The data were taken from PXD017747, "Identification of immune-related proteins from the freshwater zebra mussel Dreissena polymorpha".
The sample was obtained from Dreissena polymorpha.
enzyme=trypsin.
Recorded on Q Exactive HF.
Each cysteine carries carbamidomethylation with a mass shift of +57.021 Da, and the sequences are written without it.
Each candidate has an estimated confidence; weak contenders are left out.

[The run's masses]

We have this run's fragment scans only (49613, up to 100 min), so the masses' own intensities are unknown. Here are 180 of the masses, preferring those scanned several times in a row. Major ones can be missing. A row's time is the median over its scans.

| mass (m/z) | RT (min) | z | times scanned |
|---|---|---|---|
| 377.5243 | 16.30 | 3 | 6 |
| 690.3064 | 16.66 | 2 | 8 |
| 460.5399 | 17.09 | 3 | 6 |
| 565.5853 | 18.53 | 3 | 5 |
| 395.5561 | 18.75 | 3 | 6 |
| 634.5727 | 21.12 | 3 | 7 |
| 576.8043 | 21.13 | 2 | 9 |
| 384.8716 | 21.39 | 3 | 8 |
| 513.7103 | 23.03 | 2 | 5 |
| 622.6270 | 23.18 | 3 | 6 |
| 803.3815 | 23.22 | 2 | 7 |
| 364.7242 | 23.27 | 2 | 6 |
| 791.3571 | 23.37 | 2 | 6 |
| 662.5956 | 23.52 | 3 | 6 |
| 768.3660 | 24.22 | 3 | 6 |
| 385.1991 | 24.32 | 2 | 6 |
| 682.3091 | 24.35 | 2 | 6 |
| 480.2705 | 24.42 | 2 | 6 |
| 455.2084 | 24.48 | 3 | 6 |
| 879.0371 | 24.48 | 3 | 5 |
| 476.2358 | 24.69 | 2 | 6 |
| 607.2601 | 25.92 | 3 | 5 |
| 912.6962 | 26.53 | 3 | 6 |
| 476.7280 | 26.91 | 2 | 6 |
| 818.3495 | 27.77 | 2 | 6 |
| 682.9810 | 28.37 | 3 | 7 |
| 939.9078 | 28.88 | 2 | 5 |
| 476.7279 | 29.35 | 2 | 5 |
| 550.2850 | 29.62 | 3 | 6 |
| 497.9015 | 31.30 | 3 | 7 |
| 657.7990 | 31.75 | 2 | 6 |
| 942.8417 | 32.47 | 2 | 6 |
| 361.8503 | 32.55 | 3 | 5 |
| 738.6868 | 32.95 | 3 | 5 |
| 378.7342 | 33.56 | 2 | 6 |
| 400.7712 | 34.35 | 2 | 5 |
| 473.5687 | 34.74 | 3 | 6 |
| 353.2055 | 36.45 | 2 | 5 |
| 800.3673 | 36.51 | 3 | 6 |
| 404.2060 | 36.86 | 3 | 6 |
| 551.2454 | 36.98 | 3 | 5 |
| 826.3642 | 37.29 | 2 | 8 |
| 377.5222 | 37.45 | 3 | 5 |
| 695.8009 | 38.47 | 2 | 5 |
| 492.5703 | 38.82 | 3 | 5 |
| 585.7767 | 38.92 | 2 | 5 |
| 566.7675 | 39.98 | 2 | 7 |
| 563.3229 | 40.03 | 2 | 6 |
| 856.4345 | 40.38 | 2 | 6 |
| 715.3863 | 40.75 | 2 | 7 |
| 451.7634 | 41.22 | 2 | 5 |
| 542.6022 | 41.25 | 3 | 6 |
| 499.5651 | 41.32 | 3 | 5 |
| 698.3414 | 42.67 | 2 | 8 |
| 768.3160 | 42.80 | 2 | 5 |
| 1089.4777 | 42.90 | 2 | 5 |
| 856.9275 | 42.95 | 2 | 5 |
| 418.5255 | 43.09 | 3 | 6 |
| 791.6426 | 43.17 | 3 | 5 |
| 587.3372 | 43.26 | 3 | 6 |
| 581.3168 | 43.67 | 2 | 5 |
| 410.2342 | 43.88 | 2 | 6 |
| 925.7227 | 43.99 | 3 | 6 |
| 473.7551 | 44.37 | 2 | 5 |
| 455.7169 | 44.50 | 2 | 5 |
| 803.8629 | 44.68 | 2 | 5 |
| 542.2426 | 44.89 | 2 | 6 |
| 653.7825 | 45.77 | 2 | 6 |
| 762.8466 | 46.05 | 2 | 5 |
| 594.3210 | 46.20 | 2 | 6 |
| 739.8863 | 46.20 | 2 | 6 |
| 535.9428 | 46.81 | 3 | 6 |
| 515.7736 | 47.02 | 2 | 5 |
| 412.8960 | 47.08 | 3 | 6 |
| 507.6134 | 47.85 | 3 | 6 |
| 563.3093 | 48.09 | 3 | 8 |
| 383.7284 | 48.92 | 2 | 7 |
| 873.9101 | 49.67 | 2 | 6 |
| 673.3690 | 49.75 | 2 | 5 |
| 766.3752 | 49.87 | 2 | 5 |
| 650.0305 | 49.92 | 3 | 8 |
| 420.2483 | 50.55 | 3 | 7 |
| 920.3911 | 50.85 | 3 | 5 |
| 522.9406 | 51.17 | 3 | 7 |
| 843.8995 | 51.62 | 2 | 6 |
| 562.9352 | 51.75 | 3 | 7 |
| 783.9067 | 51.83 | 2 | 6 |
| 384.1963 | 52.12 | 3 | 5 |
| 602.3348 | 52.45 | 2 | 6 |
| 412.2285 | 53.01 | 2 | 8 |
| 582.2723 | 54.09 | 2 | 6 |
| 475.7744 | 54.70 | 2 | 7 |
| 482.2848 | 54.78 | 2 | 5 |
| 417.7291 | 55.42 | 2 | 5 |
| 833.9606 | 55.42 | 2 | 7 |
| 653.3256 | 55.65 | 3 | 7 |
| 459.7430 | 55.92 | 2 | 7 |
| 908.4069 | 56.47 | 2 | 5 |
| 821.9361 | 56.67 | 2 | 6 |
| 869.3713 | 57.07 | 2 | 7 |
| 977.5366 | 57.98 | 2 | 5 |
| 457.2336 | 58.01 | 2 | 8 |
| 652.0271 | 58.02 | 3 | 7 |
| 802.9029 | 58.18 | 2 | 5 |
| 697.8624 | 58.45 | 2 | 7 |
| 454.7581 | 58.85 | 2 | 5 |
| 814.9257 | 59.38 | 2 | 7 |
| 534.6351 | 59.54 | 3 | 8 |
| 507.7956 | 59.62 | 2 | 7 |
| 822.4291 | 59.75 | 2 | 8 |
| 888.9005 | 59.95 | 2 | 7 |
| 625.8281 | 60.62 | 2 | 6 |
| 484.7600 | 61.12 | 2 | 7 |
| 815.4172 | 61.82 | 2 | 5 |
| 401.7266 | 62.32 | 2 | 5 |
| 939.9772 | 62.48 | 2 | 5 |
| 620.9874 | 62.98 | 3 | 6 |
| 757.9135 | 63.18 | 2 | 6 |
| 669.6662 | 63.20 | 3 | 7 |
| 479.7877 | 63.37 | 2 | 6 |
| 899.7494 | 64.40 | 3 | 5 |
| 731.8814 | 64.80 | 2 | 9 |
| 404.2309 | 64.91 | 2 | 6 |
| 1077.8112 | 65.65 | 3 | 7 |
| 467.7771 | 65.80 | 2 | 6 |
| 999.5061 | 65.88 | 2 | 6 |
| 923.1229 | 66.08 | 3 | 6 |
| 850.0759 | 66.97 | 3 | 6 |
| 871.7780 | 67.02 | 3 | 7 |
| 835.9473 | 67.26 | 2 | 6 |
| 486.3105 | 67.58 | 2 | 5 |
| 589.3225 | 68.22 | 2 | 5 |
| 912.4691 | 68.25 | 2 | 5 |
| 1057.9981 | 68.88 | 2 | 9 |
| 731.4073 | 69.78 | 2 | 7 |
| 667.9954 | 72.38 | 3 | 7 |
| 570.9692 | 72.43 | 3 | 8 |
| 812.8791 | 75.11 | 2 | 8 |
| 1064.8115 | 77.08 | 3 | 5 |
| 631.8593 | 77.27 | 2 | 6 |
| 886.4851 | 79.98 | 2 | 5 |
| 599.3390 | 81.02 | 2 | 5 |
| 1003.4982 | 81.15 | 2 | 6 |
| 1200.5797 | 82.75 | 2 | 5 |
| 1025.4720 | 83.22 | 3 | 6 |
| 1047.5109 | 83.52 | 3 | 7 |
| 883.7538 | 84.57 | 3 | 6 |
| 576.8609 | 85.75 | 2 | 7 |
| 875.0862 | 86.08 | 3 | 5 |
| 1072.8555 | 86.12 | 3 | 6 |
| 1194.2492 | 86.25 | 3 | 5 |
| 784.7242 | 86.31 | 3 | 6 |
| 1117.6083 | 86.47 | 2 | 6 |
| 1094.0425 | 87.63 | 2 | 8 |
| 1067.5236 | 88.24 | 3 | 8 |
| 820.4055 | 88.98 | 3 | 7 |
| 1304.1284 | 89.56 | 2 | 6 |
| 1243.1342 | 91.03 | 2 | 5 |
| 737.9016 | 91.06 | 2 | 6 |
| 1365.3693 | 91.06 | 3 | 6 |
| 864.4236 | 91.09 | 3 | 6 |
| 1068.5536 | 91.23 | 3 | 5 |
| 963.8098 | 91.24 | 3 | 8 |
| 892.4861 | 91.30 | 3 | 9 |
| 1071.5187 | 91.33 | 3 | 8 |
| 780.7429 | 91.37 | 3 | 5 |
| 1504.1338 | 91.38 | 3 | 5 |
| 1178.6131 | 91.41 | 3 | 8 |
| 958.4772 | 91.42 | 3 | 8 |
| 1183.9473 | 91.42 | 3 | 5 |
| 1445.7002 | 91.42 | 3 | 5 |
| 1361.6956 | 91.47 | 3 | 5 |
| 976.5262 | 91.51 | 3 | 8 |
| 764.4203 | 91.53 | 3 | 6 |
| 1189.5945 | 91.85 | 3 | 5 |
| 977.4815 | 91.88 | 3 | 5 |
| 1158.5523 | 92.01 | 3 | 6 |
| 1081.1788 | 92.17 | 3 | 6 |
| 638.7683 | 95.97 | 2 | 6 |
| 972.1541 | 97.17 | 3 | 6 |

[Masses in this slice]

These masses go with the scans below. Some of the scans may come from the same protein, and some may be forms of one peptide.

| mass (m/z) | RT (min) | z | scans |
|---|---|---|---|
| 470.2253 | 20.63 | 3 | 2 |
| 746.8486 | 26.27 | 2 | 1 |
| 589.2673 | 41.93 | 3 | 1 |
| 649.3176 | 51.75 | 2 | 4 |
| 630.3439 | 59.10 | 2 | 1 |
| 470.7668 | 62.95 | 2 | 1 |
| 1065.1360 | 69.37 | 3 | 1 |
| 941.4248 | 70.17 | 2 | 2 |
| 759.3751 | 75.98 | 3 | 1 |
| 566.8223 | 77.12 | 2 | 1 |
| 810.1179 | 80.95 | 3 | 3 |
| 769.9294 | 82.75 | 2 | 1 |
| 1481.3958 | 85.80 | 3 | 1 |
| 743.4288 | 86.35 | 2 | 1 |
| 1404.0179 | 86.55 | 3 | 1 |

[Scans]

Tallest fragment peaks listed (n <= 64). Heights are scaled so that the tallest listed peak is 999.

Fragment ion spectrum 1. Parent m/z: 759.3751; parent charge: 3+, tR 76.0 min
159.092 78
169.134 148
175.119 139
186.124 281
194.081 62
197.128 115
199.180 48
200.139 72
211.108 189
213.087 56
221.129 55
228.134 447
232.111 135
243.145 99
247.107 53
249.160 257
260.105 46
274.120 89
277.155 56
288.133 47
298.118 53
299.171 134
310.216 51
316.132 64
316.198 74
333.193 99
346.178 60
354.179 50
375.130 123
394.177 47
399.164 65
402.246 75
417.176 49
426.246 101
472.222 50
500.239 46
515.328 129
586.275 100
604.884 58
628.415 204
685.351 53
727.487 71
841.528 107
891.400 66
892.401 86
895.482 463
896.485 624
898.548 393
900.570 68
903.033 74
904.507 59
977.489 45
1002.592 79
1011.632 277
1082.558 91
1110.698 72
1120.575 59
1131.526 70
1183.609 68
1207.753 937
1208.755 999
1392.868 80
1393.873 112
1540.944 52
Match: YLCVDVANGYSEHFVQFVK with an M+1 precursor (confidence 0.25) or YLCVDVAN[Deamidated]GYSEHFVQFVK (confidence 0.05)
Labelled peaks (top candidate): a2 249.160; y3^2 197.128; y7 904.507; y9 1120.575; b2 277.155

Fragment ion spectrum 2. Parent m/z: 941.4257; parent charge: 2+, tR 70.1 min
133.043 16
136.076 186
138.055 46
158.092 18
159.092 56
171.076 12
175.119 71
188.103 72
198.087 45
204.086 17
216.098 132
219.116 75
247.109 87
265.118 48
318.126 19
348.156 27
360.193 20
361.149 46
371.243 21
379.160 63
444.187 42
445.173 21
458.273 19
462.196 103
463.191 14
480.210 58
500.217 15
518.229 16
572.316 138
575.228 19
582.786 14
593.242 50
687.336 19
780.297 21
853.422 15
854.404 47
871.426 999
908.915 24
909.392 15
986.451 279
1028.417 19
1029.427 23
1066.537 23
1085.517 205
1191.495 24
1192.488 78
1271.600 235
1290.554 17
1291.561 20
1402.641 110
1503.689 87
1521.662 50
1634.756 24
Match: NTYTMWVDPSDNSPVR (confidence 0.99)
Labelled peaks: y8 871.426; y9 986.451; y11 1271.600; y10 1085.517; Y immonium 136.076; y5 572.316; b2 216.098; y12 1402.641; b4-H2O 462.196; y13 1503.689; internal TY-H2O 247.109; a2 188.103; y1 175.119; b3 379.160; b4 480.210; W immonium 159.092; b5-H2O 593.242; internal TY 265.118; y8-NH3 854.404; b3-H2O 361.149; b2-H2O 198.087; y3 371.243; b6-NH3 780.297; y6 687.336; internal MW 318.126; y4 458.273; y1-NH3 158.092; y8-H2O 853.422

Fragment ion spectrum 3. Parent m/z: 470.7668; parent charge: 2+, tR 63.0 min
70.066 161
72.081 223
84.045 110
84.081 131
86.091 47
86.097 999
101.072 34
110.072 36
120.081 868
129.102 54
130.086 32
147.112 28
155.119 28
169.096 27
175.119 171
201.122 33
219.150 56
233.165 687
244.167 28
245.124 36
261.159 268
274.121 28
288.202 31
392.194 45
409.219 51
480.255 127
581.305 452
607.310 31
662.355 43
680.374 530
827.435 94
Match: LFVTAFSR (confidence 0.95)
Labelled peaks: L/I immonium 86.097; F immonium 120.081; a2 233.165; y6 680.374; y5 581.305; b2 261.159; V immonium 72.081; y1 175.119; y4 480.255; y7 827.435; y3 409.219; y3-NH3 392.194; y6-H2O 662.355; y2-NH3 245.124; internal VT 201.122

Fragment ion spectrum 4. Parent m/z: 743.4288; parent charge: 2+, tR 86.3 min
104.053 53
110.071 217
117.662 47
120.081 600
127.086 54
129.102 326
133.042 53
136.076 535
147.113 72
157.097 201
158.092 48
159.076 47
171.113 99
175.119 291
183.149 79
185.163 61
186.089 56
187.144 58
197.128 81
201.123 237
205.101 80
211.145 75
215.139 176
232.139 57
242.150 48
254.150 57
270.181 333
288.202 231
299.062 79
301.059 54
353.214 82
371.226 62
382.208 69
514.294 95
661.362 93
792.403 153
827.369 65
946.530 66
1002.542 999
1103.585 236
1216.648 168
Match: LGVLTPLMFPEIR (confidence 0.99)
Labelled peaks: y8 1002.542; F immonium 120.081; b3 270.181; internal GV-CO 129.102; y1 175.119; y9 1103.585; y2 288.202; internal GV 157.097; internal LT 215.139; y6 792.403; b2 171.113; y4 514.294; y5 661.362; internal LT-H2O 197.128; internal PL-CO 183.149; internal PL 211.145; internal GVLT 371.226; internal LT-CO 187.144; M immonium 104.053; y1-NH3 158.092

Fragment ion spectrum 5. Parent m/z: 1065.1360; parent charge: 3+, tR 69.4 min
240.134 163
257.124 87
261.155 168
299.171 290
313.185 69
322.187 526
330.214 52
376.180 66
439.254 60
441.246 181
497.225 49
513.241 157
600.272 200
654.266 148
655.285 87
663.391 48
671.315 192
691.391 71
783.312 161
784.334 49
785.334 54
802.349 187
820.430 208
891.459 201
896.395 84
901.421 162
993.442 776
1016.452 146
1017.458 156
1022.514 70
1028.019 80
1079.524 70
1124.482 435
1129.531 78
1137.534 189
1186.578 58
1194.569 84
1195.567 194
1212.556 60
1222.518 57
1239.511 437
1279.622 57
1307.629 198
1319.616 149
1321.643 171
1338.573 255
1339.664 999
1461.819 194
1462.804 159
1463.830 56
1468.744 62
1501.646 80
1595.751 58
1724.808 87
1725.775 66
Match: VAQMCQQTDNVAKDTYVDMPLECGDFR with an M+2 precursor (confidence 0.80) or VAQMCQQTDN[Deamidated]VAKDTYVDMPLECGDFR with an M+1 precursor (confidence 0.05)
Labelled peaks (top candidate): y8 993.442; y2 322.187; y10 1239.511; y9 1124.482; b3 299.171; y11 1338.573; y6 783.312; y5 654.266; y7 896.395; y12 1501.646; y8^2 497.225

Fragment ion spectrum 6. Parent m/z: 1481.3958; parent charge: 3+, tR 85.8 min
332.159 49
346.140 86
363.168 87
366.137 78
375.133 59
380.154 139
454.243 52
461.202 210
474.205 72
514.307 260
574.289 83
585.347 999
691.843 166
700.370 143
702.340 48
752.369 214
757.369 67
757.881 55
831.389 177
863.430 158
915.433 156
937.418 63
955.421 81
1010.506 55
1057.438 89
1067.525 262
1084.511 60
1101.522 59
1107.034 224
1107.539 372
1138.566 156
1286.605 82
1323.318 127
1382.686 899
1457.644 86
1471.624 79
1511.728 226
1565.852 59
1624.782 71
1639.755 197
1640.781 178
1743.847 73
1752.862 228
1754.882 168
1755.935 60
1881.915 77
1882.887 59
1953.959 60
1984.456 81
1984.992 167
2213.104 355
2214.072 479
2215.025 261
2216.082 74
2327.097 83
Match: VMDQPPTWGNVYSVQGNLQLPYAEIQ[Deamidated]EPFAGFYDAPNKR with an M+1 precursor (confidence 0.35) or VMDQPPTWGNVYSVQGN[Deamidated]LQLPYAEIQEPFAGFYDAPNKR with an M+1 precursor (confidence 0.30) or VMDQPPTWGN[Deamidated]VYSVQGNLQLPYAEIQEPFAGFYDAPNKR with an M+1 precursor (confidence 0.10) or VMDQPPTWGNVYSVQ[Deamidated]GNLQLPYAEIQEPFAGFYDAPNKR with an M+1 precursor (confidence 0.05)
Labelled peaks (top candidate): y5 585.347; y12 1382.686; y19 2214.072; y19^2 1107.539; y9 1067.525; y4 514.307; y13 1511.728; internal PYAE 461.202; y14 1640.781; y12^2 691.843; y7 863.430; y10 1138.566; y6 700.370; b13-H2O 1457.644; b3 346.140; internal PYAEI 574.289; y20 2327.097; b8 955.421; y35^2 1984.456; y31^2 1743.847; b4 474.205; b8-H2O 937.418; y17 1953.959; y16 1882.887; internal MDQ 375.133; y8 1010.506; internal PYA 332.159

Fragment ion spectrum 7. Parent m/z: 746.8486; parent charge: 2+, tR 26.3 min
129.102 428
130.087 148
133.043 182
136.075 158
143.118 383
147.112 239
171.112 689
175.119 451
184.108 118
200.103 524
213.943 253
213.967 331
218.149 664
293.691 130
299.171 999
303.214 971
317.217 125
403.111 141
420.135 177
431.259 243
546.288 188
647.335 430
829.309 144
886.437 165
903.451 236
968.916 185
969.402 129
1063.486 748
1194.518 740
Match: VAQMCQQTDNVAK (confidence 0.99)
Labelled peaks: b3 299.171; y9 1063.486; y10 1194.518; b2 171.112; y2 218.149; internal AQ 200.103; y6 647.335; y1-H2O 129.102; a2 143.118; y4 431.259; y1 147.112; y8 903.451; y5 546.288; C(cam) immonium 133.043; internal QMC 420.135; y1-NH3 130.087; y3 317.217

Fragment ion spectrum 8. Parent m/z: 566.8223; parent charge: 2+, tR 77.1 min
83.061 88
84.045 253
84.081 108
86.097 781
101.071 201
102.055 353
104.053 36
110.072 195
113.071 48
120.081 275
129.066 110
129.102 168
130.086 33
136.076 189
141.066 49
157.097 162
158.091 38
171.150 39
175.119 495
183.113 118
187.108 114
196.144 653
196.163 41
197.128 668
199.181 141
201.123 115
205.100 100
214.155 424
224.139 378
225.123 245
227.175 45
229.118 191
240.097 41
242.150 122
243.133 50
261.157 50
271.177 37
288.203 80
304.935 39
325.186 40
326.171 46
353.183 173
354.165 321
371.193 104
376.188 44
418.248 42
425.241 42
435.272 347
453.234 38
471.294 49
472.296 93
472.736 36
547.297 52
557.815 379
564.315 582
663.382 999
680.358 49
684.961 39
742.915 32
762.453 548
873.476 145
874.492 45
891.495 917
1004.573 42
Match: QLEVVEFLR (confidence 0.99)
Labelled peaks: y5 663.382; y7 891.495; L/I immonium 86.097; y4 564.315; y6 762.453; y1 175.119; a2 214.155; parent-H2O^2 557.815; b2-H2O 224.139; E immonium 102.055; y3 435.272; b3-NH3 354.165; F immonium 120.081; E-H2O immonium 84.045; b2-NH3 225.123; a1 101.071; internal EV 229.118; b3-H2O 353.183; y7-H2O 873.476; b2 242.150; internal EV-CO 201.123; b3 371.193; y2 288.203; internal LE 243.133; b6-H2O 680.358; internal VEF 376.188; y8 1004.573; y3-NH3 418.248; y1-NH3 158.091; b4-NH3 453.234; y2-NH3 271.177

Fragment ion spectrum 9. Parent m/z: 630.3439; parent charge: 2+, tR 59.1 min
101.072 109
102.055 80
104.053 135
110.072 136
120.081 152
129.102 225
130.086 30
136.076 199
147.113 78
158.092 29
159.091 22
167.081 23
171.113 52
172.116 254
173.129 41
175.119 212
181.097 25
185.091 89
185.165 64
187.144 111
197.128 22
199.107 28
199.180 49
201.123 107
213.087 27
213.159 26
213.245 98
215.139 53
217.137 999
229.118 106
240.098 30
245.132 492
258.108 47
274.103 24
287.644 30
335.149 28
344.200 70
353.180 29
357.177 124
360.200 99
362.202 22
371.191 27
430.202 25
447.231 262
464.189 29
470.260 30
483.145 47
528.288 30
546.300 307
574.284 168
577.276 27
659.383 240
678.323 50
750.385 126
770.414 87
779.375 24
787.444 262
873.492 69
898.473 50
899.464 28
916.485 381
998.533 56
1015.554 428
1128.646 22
Match: MIVEQIVSGQR (confidence 0.75)
Labelled peaks: a2 217.137; b2 245.132; y9 1015.554; y8 916.485; y5 546.300; y4 447.231; y7 787.444; y6 659.383; y1 175.119; M immonium 104.053; internal VEQ 357.177; Q immonium 101.072; internal VE-CO 201.123; internal VE 229.118; y3 360.200; y7-NH3 770.414; E immonium 102.055; b3 344.200; internal IV-CO 185.165; y9-NH3 998.533; y8-H2O 898.473; internal EQ 258.108; internal IVEQ 470.260; internal EQ-H2O 240.098; y5-H2O 528.288; internal EQI-H2O 353.180; y1-NH3 158.092; y8-NH3 899.464; internal EQI 371.191; internal IV 213.159; y4-NH3 430.202; y10 1128.646

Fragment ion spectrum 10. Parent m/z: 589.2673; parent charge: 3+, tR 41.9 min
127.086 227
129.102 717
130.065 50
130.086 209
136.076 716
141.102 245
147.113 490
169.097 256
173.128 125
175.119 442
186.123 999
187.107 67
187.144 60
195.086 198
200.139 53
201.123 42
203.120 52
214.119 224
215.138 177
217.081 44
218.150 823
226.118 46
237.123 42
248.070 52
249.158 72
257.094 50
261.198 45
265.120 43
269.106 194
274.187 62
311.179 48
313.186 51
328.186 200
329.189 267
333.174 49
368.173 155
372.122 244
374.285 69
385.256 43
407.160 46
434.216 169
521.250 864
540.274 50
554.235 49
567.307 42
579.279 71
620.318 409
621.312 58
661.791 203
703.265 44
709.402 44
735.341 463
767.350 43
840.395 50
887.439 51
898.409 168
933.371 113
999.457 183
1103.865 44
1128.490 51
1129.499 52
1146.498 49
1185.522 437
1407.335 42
Match: no confident match

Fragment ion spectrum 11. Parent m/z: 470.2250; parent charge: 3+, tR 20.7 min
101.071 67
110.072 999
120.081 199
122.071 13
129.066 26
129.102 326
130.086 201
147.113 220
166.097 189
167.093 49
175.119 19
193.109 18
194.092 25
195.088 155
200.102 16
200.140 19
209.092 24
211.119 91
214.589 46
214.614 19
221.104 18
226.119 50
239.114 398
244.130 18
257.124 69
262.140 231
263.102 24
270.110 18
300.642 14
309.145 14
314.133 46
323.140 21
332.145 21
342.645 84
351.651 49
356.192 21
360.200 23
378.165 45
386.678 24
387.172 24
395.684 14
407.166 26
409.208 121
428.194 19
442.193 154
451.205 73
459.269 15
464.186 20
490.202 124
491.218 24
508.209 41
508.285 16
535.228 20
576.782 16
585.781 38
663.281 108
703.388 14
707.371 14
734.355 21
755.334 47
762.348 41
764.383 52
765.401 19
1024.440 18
Match: HTPGDHGAQVFDK (confidence 0.99)
Labelled peaks: H immonium 110.072; b2 239.114; y1-H2O 129.102; y2 262.140; y1 147.113; y1-NH3 130.086; F immonium 120.081; internal HG 195.088; b9-H2O^2 442.193; b5-H2O 490.202; y3 409.208; a2 211.119; b7-H2O^2 342.645; b9^2 451.205; internal GAQ 257.124; Q immonium 101.071; internal HG-CO 167.093; b7^2 351.651; b6-H2O^2 314.133; b8-H2O^2 378.165; b5 508.209; y11^2 585.781; internal PGDH 407.166; internal GA 129.066; b8^2 387.172; internal FD 263.102; internal GAQV 356.192; b6^2 323.140; internal PGDHG 464.186; internal PGDHGA 535.228; b2-H2O 221.104; y2-H2O 244.130; internal PGD 270.110; internal AQ 200.102; y11-H2O^2 576.782; y6 707.371

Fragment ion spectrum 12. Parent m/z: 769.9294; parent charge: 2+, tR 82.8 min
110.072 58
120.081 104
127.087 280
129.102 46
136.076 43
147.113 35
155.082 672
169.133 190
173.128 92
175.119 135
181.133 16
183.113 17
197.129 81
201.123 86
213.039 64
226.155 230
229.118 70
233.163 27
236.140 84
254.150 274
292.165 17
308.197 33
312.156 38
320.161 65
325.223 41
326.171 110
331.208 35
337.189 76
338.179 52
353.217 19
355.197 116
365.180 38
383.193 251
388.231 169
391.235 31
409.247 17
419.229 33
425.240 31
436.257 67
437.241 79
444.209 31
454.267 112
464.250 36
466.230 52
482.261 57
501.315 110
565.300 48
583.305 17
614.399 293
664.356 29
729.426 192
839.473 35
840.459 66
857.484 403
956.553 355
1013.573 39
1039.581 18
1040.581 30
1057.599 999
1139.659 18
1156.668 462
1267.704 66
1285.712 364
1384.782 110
Match: GPVEVTVQDILGGVR (confidence 0.99)
Labelled peaks: y10 1057.599; b2 155.082; y11 1156.668; y8 857.484; y12 1285.712; y9 956.553; y6 614.399; a2 127.087; b3 254.150; b4 383.193; a3 226.155; y7 729.426; internal PV-CO 169.133; y4 388.231; y1 175.119; a4 355.197; a5 454.267; y13 1384.782; y5 501.315; internal PVE 326.171; internal VT-CO 173.128; internal VT 201.123; b3-H2O 236.140; internal PV 197.129; internal VE 229.118; y12-H2O 1267.704; y8-NH3 840.459; b5 482.261; b6-H2O 565.300; b4-H2O 365.180; b5-H2O 464.250; y8-H2O 839.473; y3 331.208; internal TVQD 444.209; internal PVEV 425.240; y10-NH3 1040.581; y10-H2O 1039.581; internal VT-H2O 183.113; b6 583.305

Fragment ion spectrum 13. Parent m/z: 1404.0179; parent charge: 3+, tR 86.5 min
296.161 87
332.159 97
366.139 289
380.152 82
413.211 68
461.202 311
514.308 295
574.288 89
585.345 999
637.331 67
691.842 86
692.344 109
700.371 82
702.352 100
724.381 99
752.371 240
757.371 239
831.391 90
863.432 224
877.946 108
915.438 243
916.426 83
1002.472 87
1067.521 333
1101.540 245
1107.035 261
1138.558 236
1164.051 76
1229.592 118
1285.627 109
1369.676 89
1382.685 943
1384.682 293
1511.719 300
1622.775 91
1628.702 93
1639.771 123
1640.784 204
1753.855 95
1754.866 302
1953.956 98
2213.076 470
Match: DQPPTWGNVYSVQGNLQLPYAEIQEPFAGFYDAPNKR (confidence 0.90)
Labelled peaks: y5 585.345; y12 1382.685; y9 1067.521; internal PYAE 461.202; y13 1511.719; y4 514.308; y19^2 1107.035; y10 1138.558; y7 863.432; y14 iso1 1640.784; y14 1639.771; y12^2 iso1 692.344; y11 1285.627; internal PYA 332.159; y24^2 1369.676; internal PYAEI 574.288; internal PPT 296.161; y12^2 691.842; y6 700.371; internal QGNL 413.211

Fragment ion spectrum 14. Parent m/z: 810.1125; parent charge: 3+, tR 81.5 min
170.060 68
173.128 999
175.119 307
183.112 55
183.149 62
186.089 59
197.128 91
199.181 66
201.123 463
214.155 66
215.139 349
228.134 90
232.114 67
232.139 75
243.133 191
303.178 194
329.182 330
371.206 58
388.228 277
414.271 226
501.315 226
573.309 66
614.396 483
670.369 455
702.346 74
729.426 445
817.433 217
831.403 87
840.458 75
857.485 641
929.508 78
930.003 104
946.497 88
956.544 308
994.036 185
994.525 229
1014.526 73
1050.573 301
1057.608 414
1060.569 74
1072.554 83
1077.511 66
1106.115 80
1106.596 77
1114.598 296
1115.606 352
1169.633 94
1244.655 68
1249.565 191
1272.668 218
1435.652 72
Compared with scan 12, the neutral mass is about 889.47 Da heavier. Recurring here: that scan's y1, y4, y5, y6, y7, y8, y9 and y10. Shifted by that mass: scan 12's b4 to 1272.668 (b11 here).
Match: TVQIEYRGPVEVTVQDILGGVR (confidence 0.99)
Labelled peaks: a2 173.128; y8 857.485; y6 614.396; b2 201.123; y7 729.426; y10 1057.608; internal IE-CO 215.139; b3 329.182; y9 956.544; y1 175.119; y19^2 1050.573; y20^2 1114.598; y4 388.228; y5 501.315; b11 1272.668; internal IE 243.133; y18^2 994.036; y17^2 iso1 930.003; internal PV 197.128; internal VQ 228.134; y17^2 929.508; y8-NH3 840.458; a11 1244.655; y4-NH3 371.206; b2-H2O 183.112

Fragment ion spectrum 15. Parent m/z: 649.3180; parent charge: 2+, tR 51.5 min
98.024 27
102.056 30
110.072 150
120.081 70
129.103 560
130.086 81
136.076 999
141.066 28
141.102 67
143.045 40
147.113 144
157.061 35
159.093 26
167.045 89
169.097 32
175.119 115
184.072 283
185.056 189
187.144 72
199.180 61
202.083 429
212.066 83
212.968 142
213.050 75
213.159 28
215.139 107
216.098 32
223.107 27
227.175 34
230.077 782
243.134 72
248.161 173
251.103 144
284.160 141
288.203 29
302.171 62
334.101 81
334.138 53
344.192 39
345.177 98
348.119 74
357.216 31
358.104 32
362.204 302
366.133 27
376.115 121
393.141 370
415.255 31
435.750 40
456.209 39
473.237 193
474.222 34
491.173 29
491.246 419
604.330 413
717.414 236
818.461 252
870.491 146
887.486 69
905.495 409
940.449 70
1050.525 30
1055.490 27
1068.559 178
Match: TIFELNCCIK (confidence 0.30)
Labelled peaks: y1-H2O 129.103; b4 491.246; b5 604.330; b3 362.204; b4-H2O 473.237; y1 147.113; b2 215.139; y1-NH3 130.086; a2 187.144; F immonium 120.081; b3-H2O 344.192; E immonium 102.056

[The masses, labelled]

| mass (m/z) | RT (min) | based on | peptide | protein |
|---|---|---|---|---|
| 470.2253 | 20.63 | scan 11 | HTPGDHGAQVFDK | Counting factor associated protein D (A0A9D4JHU1) |
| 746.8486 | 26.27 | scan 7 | VAQMCQQTDNVAK | Sema domain-containing protein (A0A9D4NF53) |
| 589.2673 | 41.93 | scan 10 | unknown | - |
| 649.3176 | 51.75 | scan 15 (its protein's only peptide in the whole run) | TIFELNCCIK (only a guess) | Uncharacterized protein (A0A9D4HF97), if the peptide is right (rests on one peptide) |
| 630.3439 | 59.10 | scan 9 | MIVEQIVSGQR (uncertain) | - |
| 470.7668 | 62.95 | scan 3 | LFVTAFSR | Sema domain-containing protein (A0A9D4NF53) |
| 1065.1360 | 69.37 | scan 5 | VAQMCQQTDNVAKDTYVDMPLECGDFR with an M+2 precursor (uncertain) | Sema domain-containing protein (A0A9D4NF53) |
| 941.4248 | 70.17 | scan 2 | NTYTMWVDPSDNSPVR | Counting factor associated protein D (A0A9D4JHU1) |
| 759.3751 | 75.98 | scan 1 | YLCVDVANGYSEHFVQFVK with an M+1 precursor (only a guess) | GMP reductase (A0A9D4DZE6), if the peptide is right |
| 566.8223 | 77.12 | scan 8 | QLEVVEFLR | Sema domain-containing protein (A0A9D4NF53) |
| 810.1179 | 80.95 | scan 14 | TVQIEYRGPVEVTVQDILGGVR | GMP reductase (A0A9D4DZE6) |
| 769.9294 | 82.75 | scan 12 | GPVEVTVQDILGGVR | GMP reductase (A0A9D4DZE6) |
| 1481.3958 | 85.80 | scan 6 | VMDQPPTWGNVYSVQGNLQLPYAEIQ[Deamidated]EPFAGFYDAPNKR with an M+1 precursor (uncertain) | Counting factor associated protein D (A0A9D4JHU1) |
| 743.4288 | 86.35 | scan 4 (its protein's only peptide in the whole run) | LGVLTPLMFPEIR | Thioredoxin domain-containing protein (A0A9D4QXI4) (rests on one peptide) |
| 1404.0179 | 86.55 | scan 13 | DQPPTWGNVYSVQGNLQLPYAEIQEPFAGFYDAPNKR | Counting factor associated protein D (A0A9D4JHU1) |

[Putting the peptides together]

- Scans 2, 6, 11 and 13: 4 peptides of Counting factor associated protein D (DPMN_137614, A0A9D4JHU1). These scans cover residues 30-68, 160-175 and 314-326 of its 553 residues.
- Scans 3, 5, 7 and 8: 4 peptides of Sema domain-containing protein (DPMN_017330, A0A9D4NF53). These scans cover residues 233-268 and 272-279 of its 296 residues.
- Scans 12 and 14: 2 peptides of GMP reductase (DPMN_171587, A0A9D4DZE6). These scans cover residues 292-313 of its 351 residues. Scan 1 may belong here too.